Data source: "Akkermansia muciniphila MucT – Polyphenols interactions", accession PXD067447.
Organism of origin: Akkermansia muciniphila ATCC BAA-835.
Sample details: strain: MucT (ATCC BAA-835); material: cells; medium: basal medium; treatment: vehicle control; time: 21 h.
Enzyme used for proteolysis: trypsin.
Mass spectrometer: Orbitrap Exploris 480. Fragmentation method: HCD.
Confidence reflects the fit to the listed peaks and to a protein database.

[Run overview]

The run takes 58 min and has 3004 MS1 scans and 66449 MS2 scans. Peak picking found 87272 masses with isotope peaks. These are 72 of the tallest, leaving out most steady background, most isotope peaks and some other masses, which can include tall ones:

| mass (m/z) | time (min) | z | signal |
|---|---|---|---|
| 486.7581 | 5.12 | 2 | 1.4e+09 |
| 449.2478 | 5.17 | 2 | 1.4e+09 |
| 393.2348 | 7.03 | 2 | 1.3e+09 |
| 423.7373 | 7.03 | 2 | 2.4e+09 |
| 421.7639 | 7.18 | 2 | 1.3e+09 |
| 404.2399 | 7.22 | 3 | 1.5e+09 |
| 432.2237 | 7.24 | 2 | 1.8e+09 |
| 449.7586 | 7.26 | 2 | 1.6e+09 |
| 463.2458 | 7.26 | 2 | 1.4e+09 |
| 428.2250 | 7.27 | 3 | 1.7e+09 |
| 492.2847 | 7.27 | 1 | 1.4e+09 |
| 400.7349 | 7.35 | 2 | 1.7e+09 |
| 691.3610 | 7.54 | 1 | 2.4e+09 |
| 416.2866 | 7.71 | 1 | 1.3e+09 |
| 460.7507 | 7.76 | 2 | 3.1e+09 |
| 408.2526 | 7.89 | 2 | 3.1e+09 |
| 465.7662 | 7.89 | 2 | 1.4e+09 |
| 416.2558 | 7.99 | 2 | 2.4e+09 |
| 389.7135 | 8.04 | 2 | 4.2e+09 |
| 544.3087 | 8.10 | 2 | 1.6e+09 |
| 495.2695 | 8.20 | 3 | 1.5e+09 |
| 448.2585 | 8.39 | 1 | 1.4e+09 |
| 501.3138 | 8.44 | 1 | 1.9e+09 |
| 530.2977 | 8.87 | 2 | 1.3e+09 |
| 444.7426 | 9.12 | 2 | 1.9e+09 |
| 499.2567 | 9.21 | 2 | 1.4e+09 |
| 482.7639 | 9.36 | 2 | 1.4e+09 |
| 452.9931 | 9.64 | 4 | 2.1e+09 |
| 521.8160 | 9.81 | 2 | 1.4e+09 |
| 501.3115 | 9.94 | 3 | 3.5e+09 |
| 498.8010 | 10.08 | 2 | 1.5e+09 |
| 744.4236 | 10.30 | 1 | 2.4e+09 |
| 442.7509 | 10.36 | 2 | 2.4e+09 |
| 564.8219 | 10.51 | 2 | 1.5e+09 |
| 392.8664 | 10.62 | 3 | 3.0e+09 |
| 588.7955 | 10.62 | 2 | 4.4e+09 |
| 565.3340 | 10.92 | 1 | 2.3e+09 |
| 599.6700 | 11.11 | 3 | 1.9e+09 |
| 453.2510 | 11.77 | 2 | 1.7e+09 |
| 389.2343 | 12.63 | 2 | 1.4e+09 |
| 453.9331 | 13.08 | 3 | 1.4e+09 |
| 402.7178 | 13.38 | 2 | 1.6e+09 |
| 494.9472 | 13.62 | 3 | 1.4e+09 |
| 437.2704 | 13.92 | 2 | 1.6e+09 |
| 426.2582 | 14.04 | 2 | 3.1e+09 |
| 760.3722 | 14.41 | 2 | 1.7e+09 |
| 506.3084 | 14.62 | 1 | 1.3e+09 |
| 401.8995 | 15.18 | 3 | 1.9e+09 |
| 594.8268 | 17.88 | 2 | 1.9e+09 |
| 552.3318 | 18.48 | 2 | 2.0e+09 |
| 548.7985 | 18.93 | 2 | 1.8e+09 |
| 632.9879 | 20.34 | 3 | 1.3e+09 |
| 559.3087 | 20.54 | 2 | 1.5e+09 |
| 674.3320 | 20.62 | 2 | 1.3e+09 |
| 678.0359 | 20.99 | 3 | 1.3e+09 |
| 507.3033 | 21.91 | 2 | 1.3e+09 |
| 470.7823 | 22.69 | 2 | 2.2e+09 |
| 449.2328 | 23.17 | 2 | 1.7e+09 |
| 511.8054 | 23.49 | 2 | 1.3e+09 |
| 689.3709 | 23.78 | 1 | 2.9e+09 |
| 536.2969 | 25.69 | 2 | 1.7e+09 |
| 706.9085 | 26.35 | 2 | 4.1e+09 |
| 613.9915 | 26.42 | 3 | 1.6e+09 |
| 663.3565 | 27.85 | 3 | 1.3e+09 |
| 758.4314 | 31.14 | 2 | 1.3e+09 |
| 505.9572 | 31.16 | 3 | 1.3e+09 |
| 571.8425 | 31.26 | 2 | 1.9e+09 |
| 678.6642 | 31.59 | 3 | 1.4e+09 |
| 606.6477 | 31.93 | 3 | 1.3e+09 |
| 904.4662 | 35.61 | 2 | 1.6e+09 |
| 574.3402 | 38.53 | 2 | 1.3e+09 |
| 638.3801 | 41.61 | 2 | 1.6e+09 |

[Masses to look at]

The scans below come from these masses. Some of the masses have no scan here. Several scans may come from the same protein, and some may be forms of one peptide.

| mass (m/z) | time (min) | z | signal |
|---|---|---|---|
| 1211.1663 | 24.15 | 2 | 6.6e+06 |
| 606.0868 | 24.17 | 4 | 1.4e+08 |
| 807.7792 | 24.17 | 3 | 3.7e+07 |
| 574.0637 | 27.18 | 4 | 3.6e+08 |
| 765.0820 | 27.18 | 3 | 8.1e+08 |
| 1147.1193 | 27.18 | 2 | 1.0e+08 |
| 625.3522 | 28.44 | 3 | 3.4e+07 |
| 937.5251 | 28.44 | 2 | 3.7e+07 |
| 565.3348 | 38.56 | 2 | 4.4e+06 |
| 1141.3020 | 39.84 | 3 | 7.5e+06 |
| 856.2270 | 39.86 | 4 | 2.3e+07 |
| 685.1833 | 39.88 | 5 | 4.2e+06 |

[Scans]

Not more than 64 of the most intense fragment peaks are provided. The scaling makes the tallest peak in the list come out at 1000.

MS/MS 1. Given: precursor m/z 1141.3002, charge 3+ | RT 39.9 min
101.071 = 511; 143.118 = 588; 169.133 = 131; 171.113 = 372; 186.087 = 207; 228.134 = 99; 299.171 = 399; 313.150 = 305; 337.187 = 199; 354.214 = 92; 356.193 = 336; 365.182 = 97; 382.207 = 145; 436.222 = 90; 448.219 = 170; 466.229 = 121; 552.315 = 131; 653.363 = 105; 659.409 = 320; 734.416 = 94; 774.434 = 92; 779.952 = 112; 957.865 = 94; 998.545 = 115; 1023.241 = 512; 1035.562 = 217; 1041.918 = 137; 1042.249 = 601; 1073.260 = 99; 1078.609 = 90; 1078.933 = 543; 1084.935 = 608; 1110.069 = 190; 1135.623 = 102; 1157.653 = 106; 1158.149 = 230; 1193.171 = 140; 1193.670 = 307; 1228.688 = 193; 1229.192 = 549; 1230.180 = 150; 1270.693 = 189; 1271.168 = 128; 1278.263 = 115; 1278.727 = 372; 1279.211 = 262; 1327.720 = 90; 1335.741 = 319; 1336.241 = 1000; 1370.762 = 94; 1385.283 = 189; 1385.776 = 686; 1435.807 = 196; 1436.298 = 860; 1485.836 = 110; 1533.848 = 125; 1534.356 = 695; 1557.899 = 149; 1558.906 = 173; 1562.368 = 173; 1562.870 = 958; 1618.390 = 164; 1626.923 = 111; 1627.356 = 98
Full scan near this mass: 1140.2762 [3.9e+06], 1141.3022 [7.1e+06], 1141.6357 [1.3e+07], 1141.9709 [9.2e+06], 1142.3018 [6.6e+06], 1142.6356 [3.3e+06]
Best hit: AVQGPVTVDVAASYLQKHPNAKFLLDKGAASLL, probability 0.90
Matched peaks: [(101.071, "Imm-Q"), (143.118, "a2"), (171.113, "b2"), (299.171, "b3"), (356.193, "b4"), (382.207, "internal VQGP"), (436.222, "b5-NH3"), (552.315, "b6"), (653.363, "b7"), (659.409, "y7"), (734.416, "b8-H2O"), (774.434, "y8"), (1041.918, "y30^3"), (1135.623, "prec-NH3^3"), (1157.653, "y21^2"), (1158.149, "y21^2+i"), (1193.171, "y22^2"), (1193.670, "y22^2+i"), (1228.688, "y23^2"), (1229.192, "y23^2+i"), (1335.741, "y25^2"), (1385.283, "y26^2"), (1435.807, "y27^2"), (1533.848, "y29^2"), (1557.899, "y15"), (1558.906, "y15+i"), (1562.368, "y30^2")]

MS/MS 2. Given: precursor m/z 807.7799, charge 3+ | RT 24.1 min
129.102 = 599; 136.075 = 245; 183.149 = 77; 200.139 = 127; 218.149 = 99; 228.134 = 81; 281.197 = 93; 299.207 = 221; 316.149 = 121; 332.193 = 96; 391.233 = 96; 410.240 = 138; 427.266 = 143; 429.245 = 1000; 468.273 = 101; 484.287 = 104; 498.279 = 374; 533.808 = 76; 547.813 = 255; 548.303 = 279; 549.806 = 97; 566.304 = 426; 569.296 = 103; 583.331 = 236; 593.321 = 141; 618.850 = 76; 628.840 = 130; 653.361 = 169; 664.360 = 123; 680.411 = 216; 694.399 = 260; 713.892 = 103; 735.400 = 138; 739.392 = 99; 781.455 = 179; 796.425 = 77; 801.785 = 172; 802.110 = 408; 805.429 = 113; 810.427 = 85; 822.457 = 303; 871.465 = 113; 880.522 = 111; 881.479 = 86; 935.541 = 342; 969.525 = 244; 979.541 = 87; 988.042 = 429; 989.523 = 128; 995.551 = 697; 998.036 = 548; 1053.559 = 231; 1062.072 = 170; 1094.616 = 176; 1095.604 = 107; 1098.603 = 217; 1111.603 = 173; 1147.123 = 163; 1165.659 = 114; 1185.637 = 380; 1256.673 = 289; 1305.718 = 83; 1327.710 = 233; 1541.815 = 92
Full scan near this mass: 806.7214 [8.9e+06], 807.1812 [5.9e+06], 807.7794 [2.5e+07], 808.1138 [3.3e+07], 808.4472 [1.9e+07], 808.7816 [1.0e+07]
Best hit: KAVQGPVTVDVAASYLQKHPNAK, probability 0.99
Matched peaks: [(129.102, "y1-H2O"), (136.075, "Imm-Y"), (200.139, "b2"), (218.149, "y2"), (228.134, "internal VQ"), (281.197, "b3-H2O"), (299.207, "b3"), (316.149, "internal TVD"), (332.193, "y3"), (391.233, "b8^2"), (410.240, "b4-NH3"), (427.266, "b4"), (429.245, "y4"), (468.273, "y8^2"), (484.287, "b5"), (498.279, "b10^2"), (547.813, "b11^2"), (549.806, "y9^2"), (566.304, "y5"), (583.331, "b12^2"), (593.321, "y10^2"), (618.850, "b13^2"), (628.840, "y11^2"), (653.361, "b14-H2O^2"), (664.360, "y12^2"), (680.411, "b7"), (694.399, "y6"), (713.892, "y13^2"), (781.455, "b8"), (802.110, "prec-NH3^3"), (805.429, "y7-NH3"), (822.457, "y7"), (871.465, "y16^2"), (880.522, "b9"), (935.541, "y8"), (969.525, "y18^2"), (988.042, "b19-H2O^2"), (989.523, "y19-NH3^2"), (995.551, "b10"), (998.036, "y19^2"), (1053.559, "y20-NH3^2"), (1062.072, "y20^2"), (1094.616, "b11"), (1098.603, "y9"), (1111.603, "y21^2"), (1147.123, "y22^2"), (1165.659, "b12"), (1185.637, "y10"), (1256.673, "y11"), (1305.718, "b14-H2O"), (1327.710, "y12"), (1541.815, "y14")]

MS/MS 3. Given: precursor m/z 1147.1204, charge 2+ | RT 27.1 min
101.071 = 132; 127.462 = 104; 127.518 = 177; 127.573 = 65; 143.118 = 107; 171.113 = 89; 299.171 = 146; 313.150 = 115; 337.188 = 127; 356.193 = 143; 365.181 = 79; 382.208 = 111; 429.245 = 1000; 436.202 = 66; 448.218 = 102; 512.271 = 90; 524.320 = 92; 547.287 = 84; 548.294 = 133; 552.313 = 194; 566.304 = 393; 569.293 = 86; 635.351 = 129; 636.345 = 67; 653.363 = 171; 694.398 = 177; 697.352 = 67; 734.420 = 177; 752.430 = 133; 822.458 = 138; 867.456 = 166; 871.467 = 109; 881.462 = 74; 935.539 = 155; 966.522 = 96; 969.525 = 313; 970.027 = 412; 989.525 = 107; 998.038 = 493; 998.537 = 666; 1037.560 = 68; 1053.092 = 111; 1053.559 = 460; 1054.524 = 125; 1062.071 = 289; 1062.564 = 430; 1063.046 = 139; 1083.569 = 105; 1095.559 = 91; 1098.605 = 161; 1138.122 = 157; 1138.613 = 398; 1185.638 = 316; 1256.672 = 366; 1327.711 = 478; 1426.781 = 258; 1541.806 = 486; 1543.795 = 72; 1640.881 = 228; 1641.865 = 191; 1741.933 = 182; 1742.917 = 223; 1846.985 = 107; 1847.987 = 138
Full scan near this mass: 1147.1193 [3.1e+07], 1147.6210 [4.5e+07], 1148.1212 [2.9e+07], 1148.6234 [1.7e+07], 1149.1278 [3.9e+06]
Against scan 2, this peptide measures about 128.09 Da lighter. Recurring here: that scan's y10, y11, y12, y14, y16^2, y18^2, y19^2 and y20^2. Shifted by that mass: scan 2's b3 to 171.113 (b2 here), b4 to 299.171 (b3 here), b5 to 356.193 (b4 here), b7 to 552.313 (b6 here), b8 to 653.363 (b7 here).
Best hit: AVQGPVTVDVAASYLQKHPNAK, probability 0.99
Matched peaks: [(101.071, "Imm-Q"), (143.118, "a2"), (171.113, "b2"), (299.171, "b3"), (356.193, "b4"), (382.208, "internal VQGP"), (429.245, "y4"), (512.271, "internal PVTVD"), (524.320, "a6"), (552.313, "b6"), (566.304, "y5"), (635.351, "b7-H2O"), (653.363, "b7"), (694.398, "y6"), (734.420, "b8-H2O"), (752.430, "b8"), (822.458, "y7"), (867.456, "b9"), (871.467, "y16^2"), (935.539, "y8"), (966.522, "b10"), (969.525, "y18^2"), (970.027, "y18^2+i"), (989.525, "y19-NH3^2"), (998.038, "y19^2"), (998.537, "y19^2+i"), (1037.560, "b11"), (1053.559, "y20-NH3^2"), (1062.071, "y20^2"), (1062.564, "y20^2+i"), (1098.605, "y9"), (1138.122, "prec-H2O^2"), (1138.613, "prec-NH3^2"), (1185.638, "y10"), (1256.672, "y11"), (1327.711, "y12"), (1426.781, "y13"), (1541.806, "y14"), (1640.881, "y15"), (1741.933, "y16"), (1846.985, "b18-H2O"), (1847.987, "b18-H2O+i")]

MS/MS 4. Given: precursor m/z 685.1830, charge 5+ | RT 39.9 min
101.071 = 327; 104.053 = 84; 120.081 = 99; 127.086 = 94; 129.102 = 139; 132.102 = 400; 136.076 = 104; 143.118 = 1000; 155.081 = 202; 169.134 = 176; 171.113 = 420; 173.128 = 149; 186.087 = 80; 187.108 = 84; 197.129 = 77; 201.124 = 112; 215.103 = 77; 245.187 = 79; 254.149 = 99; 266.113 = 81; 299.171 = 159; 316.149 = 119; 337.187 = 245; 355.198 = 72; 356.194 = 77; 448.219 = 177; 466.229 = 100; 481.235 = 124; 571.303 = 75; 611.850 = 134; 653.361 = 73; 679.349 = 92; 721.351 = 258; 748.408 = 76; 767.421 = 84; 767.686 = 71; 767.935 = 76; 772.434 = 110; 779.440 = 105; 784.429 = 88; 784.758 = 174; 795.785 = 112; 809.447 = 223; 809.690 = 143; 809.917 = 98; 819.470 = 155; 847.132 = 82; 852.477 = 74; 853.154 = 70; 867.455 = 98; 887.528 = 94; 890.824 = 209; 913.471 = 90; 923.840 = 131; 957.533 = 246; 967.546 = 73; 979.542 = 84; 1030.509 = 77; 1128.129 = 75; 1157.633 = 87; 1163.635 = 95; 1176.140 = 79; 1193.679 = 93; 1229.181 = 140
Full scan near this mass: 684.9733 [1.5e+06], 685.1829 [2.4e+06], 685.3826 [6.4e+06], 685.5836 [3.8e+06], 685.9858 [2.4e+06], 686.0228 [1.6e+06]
The same neutral mass as scan 1, in a different charge state and at about the same time. The peaks in common include that scan's b2, b3, b4, b7 and y21^2.
Best hit: AVQGPVTVDVAASYLQKHPNAKFLLDKGAASLL, probability 0.90
Matched peaks: [(101.071, "Imm-Q"), (120.081, "Imm-F"), (127.086, "internal GP-CO"), (132.102, "y1"), (136.076, "Imm-Y"), (143.118, "a2"), (155.081, "internal GP"), (169.134, "internal PV-CO"), (171.113, "b2"), (173.128, "internal VT-CO"), (186.087, "internal QG"), (187.108, "internal VD-CO"), (197.129, "internal PV"), (201.124, "internal VT"), (215.103, "internal VD"), (245.187, "y2"), (254.149, "internal GPV"), (299.171, "b3"), (316.149, "internal TVD"), (355.198, "internal GPVT"), (356.194, "b4"), (653.361, "b7"), (779.440, "y15^2"), (795.785, "y22^3"), (819.470, "y23^3"), (852.477, "y24^3"), (867.455, "b9"), (887.528, "y9"), (890.824, "y25^3"), (923.840, "y26^3"), (957.533, "y27^3"), (967.546, "y18-NH3^2"), (1157.633, "y21^2")]

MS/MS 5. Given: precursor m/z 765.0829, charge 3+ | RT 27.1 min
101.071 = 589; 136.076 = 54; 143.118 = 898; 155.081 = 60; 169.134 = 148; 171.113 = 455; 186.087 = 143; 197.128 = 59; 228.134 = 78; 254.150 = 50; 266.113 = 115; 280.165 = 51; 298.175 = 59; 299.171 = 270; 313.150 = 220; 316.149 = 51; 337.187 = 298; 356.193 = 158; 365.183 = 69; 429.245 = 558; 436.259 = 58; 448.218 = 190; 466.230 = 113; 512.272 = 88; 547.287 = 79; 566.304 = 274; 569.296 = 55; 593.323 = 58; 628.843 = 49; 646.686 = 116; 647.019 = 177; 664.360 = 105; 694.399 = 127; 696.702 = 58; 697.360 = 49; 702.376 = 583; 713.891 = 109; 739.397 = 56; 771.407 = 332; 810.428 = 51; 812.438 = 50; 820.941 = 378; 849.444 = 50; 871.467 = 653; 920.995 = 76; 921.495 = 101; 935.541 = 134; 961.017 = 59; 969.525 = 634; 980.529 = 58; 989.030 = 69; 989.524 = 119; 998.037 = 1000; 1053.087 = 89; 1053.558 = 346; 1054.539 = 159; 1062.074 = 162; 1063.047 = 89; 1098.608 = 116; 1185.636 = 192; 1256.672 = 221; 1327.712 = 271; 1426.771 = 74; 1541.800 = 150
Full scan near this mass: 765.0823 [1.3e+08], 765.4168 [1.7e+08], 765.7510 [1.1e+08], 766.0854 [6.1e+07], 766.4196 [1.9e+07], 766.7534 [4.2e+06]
Same neutral mass as scan 3, at another charge and at about the same time. The peaks in common include scan 3's y11, y12, y13, y14, y16^2, y18^2, y19^2 and y20^2.
Best hit: AVQGPVTVDVAASYLQKHPNAK, probability 0.99
Matched peaks: [(101.071, "Imm-Q"), (136.076, "Imm-Y"), (143.118, "a2"), (155.081, "internal GP"), (169.134, "internal PV-CO"), (171.113, "b2"), (186.087, "internal QG"), (197.128, "internal PV"), (228.134, "internal VQ"), (254.150, "internal GPV"), (280.165, "internal PVT-H2O"), (298.175, "internal PVT"), (299.171, "b3"), (316.149, "internal TVD"), (356.193, "b4"), (429.245, "y4"), (512.272, "internal PVTVD"), (566.304, "y5"), (593.323, "y10^2"), (628.843, "y11^2"), (664.360, "y12^2"), (694.399, "y6"), (713.891, "y13^2"), (771.407, "y14^2"), (820.941, "y15^2"), (849.444, "b9-H2O"), (871.467, "y16^2"), (920.995, "y17^2"), (921.495, "y17^2+i"), (935.541, "y8"), (961.017, "y18-NH3^2"), (969.525, "y18^2"), (989.030, "y19-H2O^2"), (989.524, "y19-NH3^2"), (998.037, "y19^2"), (1053.558, "y20-NH3^2"), (1062.074, "y20^2"), (1098.608, "y9"), (1185.636, "y10"), (1256.672, "y11"), (1327.712, "y12"), (1426.771, "y13"), (1541.800, "y14")]

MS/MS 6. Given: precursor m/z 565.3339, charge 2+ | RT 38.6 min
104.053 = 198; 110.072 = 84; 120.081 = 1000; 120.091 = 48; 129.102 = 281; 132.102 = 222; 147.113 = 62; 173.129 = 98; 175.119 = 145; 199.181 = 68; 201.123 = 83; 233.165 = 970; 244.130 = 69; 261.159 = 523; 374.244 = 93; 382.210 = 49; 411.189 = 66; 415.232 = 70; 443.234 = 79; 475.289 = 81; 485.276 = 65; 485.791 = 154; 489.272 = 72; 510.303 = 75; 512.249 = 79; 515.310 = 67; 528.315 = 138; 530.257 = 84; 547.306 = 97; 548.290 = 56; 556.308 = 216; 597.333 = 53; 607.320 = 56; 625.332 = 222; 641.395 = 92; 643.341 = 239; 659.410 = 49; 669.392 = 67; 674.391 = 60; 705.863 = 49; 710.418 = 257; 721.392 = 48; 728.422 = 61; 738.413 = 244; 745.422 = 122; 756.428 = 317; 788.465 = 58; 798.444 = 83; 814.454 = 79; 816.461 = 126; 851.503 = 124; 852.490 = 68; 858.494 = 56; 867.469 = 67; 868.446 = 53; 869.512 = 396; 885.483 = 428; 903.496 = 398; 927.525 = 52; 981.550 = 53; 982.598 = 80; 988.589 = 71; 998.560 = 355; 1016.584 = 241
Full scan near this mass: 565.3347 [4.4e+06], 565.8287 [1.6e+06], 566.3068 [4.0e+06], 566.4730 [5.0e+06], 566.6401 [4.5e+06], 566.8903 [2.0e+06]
Best hit: FLLDKGAAS(-18.01)LL, probability 0.85; or something unlisted, probability 0.15
Matched peaks: [(120.081, "Imm-F"), (132.102, "y1"), (233.165, "a2"), (244.130, "internal DK"), (261.159, "b2"), (374.244, "b3"), (489.272, "b4"), (641.395, "y7"), (674.391, "b6"), (738.413, "y8-H2O"), (745.422, "b7"), (756.428, "y8"), (788.465, "a8"), (798.444, "b8-H2O"), (816.461, "b8"), (851.503, "y9-H2O"), (852.490, "y9-NH3"), (867.469, "b9-H2O"), (868.446, "b9-NH3"), (869.512, "y9"), (885.483, "b9"), (981.550, "b10-NH3"), (982.598, "y10"), (998.560, "b10")]

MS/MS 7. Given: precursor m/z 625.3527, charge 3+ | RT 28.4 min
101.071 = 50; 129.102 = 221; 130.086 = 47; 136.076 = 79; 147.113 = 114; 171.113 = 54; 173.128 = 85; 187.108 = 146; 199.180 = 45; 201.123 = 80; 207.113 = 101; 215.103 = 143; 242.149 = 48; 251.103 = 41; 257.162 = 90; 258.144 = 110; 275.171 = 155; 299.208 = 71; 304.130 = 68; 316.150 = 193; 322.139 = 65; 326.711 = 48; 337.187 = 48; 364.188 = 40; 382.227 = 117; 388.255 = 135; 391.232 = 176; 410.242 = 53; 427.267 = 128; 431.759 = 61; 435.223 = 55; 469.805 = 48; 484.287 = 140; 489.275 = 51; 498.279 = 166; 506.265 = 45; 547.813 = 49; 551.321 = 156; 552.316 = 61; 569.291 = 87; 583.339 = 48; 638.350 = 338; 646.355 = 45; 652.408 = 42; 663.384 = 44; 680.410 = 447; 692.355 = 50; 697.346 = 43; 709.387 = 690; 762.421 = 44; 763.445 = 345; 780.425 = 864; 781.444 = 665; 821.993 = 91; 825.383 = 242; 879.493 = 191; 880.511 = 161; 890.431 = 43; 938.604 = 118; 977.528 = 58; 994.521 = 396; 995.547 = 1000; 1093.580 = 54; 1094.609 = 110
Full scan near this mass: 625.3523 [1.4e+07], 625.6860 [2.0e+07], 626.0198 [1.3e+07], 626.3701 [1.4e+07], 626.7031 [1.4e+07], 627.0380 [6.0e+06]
Against scan 2, this peptide measures about 547.28 Da lighter. Shared peaks include that scan's b5, b7, b8^2, b10, b10^2, b11, b11^2 and b12^2. Moved by the same mass: scan 2's y6 to 147.113 (y1 here), y7 to 275.171 (y2 here), y8 to 388.255 (y3 here), y9 to 551.321 (y4 here), y10 to 638.350 (y5 here).
Best hit: KAVQGPVTVDVAASYLQK, probability 0.99
Matched peaks: [(101.071, "Imm-Q"), (129.102, "y1-H2O"), (130.086, "y1-NH3"), (136.076, "Imm-Y"), (147.113, "y1"), (171.113, "internal AV"), (173.128, "internal VT-CO"), (187.108, "internal VD-CO"), (201.123, "internal VT"), (215.103, "internal VD"), (242.149, "internal LQ"), (251.103, "internal SY"), (257.162, "y2-H2O"), (258.144, "y2-NH3"), (275.171, "y2"), (299.208, "b3"), (304.130, "internal ASY-H2O"), (316.150, "internal TVD"), (322.139, "internal ASY"), (364.188, "internal SYL"), (382.227, "b8-H2O^2"), (388.255, "y3"), (391.232, "b8^2"), (410.242, "b4-NH3"), (427.267, "b4"), (431.759, "b9-H2O^2"), (435.223, "internal ASYL"), (484.287, "b5"), (489.275, "b10-H2O^2"), (498.279, "b10^2"), (547.813, "b11^2"), (551.321, "y4"), (583.339, "b12^2"), (638.350, "y5"), (663.384, "b7-NH3"), (680.410, "b7"), (692.355, "y6-NH3"), (709.387, "y6"), (762.421, "y7-H2O"), (763.445, "b8-H2O"), (780.425, "y7"), (879.493, "y8"), (994.521, "y9"), (995.547, "b10"), (1093.580, "y10"), (1094.609, "b11")]

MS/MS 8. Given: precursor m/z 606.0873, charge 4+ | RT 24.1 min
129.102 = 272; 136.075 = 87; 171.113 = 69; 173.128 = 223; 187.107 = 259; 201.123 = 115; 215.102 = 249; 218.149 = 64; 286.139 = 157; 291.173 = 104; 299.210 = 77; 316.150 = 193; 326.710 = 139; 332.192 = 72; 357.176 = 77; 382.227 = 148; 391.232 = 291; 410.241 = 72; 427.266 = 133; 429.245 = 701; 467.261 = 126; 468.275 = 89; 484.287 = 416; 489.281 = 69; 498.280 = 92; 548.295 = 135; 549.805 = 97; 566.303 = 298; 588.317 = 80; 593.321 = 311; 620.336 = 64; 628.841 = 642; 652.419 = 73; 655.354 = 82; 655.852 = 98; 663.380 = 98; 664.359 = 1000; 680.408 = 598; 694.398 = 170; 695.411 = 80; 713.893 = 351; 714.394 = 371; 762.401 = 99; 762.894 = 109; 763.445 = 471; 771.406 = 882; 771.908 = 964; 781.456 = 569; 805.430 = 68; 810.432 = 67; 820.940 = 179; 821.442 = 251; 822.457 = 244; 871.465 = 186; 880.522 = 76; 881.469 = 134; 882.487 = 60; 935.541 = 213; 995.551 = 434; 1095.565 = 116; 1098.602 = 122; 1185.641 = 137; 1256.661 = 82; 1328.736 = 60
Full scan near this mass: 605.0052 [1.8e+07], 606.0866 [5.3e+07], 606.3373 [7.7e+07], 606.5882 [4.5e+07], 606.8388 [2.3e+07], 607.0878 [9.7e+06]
Same neutral mass as scan 2, at another charge and at about the same time. Recurring here: that scan's y9, y9^2, y10, y10^2, y11^2, y12^2, y13^2 and y16^2.
Best hit: KAVQGPVTVDVAASYLQKHPNAK, probability 0.99
Matched peaks: [(129.102, "y1-H2O"), (136.075, "Imm-Y"), (171.113, "internal AV"), (187.107, "internal VD-CO"), (201.123, "y2-NH3"), (215.102, "internal VD"), (218.149, "y2"), (286.139, "internal DVA"), (291.173, "b6^2"), (299.210, "b3"), (316.150, "internal TVD"), (332.192, "y3"), (357.176, "internal DVAA"), (382.227, "b8-H2O^2"), (391.232, "b8^2"), (410.241, "b4-NH3"), (427.266, "b4"), (429.245, "y4"), (467.261, "b5-NH3"), (468.275, "y8^2"), (484.287, "b5"), (498.280, "b10^2"), (549.805, "y9^2"), (566.303, "y5"), (593.321, "y10^2"), (628.841, "y11^2"), (655.354, "y12-H2O^2"), (655.852, "y12-H2O^2+i"), (663.380, "b7-NH3"), (664.359, "y12^2"), (680.408, "b7"), (694.398, "y6"), (713.893, "y13^2"), (714.394, "y13^2+i"), (762.401, "y14-H2O^2"), (762.894, "y14-NH3^2"), (763.445, "b8-H2O"), (771.406, "y14^2"), (771.908, "y14^2+i"), (781.456, "b8"), (805.430, "y7-NH3"), (820.940, "y15^2"), (821.442, "y15^2+i"), (822.457, "y7"), (871.465, "y16^2"), (880.522, "b9"), (935.541, "y8"), (995.551, "b10"), (1098.602, "y9"), (1185.641, "y10")]

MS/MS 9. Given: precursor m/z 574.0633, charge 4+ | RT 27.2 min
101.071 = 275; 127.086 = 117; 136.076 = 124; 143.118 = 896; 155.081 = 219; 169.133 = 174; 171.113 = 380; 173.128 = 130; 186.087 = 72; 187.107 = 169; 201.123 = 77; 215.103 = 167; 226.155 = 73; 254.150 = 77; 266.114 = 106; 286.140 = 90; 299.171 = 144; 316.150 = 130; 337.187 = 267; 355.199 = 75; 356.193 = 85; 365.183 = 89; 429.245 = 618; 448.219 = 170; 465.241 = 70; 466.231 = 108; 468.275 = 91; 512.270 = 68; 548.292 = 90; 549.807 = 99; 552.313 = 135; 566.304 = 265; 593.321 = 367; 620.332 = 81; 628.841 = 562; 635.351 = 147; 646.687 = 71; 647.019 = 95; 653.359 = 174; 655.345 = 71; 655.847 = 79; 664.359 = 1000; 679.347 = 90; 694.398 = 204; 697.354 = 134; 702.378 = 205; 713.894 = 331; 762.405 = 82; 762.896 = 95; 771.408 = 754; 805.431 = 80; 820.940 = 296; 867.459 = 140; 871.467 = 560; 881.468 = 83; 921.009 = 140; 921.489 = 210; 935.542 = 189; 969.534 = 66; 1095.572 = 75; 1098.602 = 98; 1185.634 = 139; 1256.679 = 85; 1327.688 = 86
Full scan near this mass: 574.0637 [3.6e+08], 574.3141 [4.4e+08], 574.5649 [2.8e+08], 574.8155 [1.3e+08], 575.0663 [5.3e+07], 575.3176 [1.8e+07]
Same neutral mass as scan 3, in a different charge state and at about the same time. Shared peaks include that scan's y5, y6, y8, y9, y10, y11, y16^2 and y18^2.
Best hit: AVQGPVTVDVAASYLQKHPNAK, probability 0.99
Matched peaks: [(101.071, "Imm-Q"), (127.086, "internal GP-CO"), (136.076, "Imm-Y"), (143.118, "a2"), (155.081, "internal GP"), (171.113, "b2"), (186.087, "internal QG"), (187.107, "internal VD-CO"), (201.123, "y2-NH3"), (215.103, "internal VD"), (254.150, "internal GPV"), (286.140, "internal DVA"), (299.171, "b3"), (316.150, "internal TVD"), (355.199, "internal GPVT"), (356.193, "b4"), (429.245, "y4"), (468.275, "y8^2"), (512.270, "internal PVTVD"), (549.807, "y9^2"), (552.313, "b6"), (566.304, "y5"), (593.321, "y10^2"), (620.332, "y11-NH3^2"), (628.841, "y11^2"), (635.351, "b7-H2O"), (646.687, "y18^3"), (647.019, "y18^3+i"), (653.359, "b7"), (655.847, "y12-NH3^2"), (664.359, "y12^2"), (694.398, "y6"), (713.894, "y13^2"), (762.405, "y14-H2O^2"), (762.896, "y14-NH3^2"), (771.408, "y14^2"), (805.431, "y7-NH3"), (820.940, "y15^2"), (867.459, "b9"), (871.467, "y16^2"), (921.009, "y17^2"), (935.542, "y8"), (969.534, "y18^2"), (1098.602, "y9"), (1185.634, "y10"), (1256.679, "y11")]

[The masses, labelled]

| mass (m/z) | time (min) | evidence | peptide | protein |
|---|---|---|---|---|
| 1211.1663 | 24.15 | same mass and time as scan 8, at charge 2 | KAVQGPVTVDVAASYLQKHPNAK | nagB |
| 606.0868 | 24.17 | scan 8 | KAVQGPVTVDVAASYLQKHPNAK | nagB |
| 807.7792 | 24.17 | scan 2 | KAVQGPVTVDVAASYLQKHPNAK | nagB |
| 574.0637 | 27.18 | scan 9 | AVQGPVTVDVAASYLQKHPNAK | nagB |
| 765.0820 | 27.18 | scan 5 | AVQGPVTVDVAASYLQKHPNAK | nagB |
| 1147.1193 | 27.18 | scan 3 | AVQGPVTVDVAASYLQKHPNAK | nagB |
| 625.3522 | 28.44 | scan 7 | KAVQGPVTVDVAASYLQK | nagB |
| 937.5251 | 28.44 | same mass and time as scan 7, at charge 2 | KAVQGPVTVDVAASYLQK | nagB |
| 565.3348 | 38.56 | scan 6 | FLLDKGAAS(-18.01)LL | nagB |
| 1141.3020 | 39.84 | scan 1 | AVQGPVTVDVAASYLQKHPNAKFLLDKGAASLL | nagB |
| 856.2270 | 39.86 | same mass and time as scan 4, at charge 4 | AVQGPVTVDVAASYLQKHPNAKFLLDKGAASLL | nagB |
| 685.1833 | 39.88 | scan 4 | AVQGPVTVDVAASYLQKHPNAKFLLDKGAASLL | nagB |

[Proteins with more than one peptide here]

- Scans 1, 2, 3, 4, 5, 6, 7, 8 and 9: 5 peptides of Glucosamine-6-phosphate deaminase (nagB, B2UN29). These scans cover residues 270-303 of its 303 residues.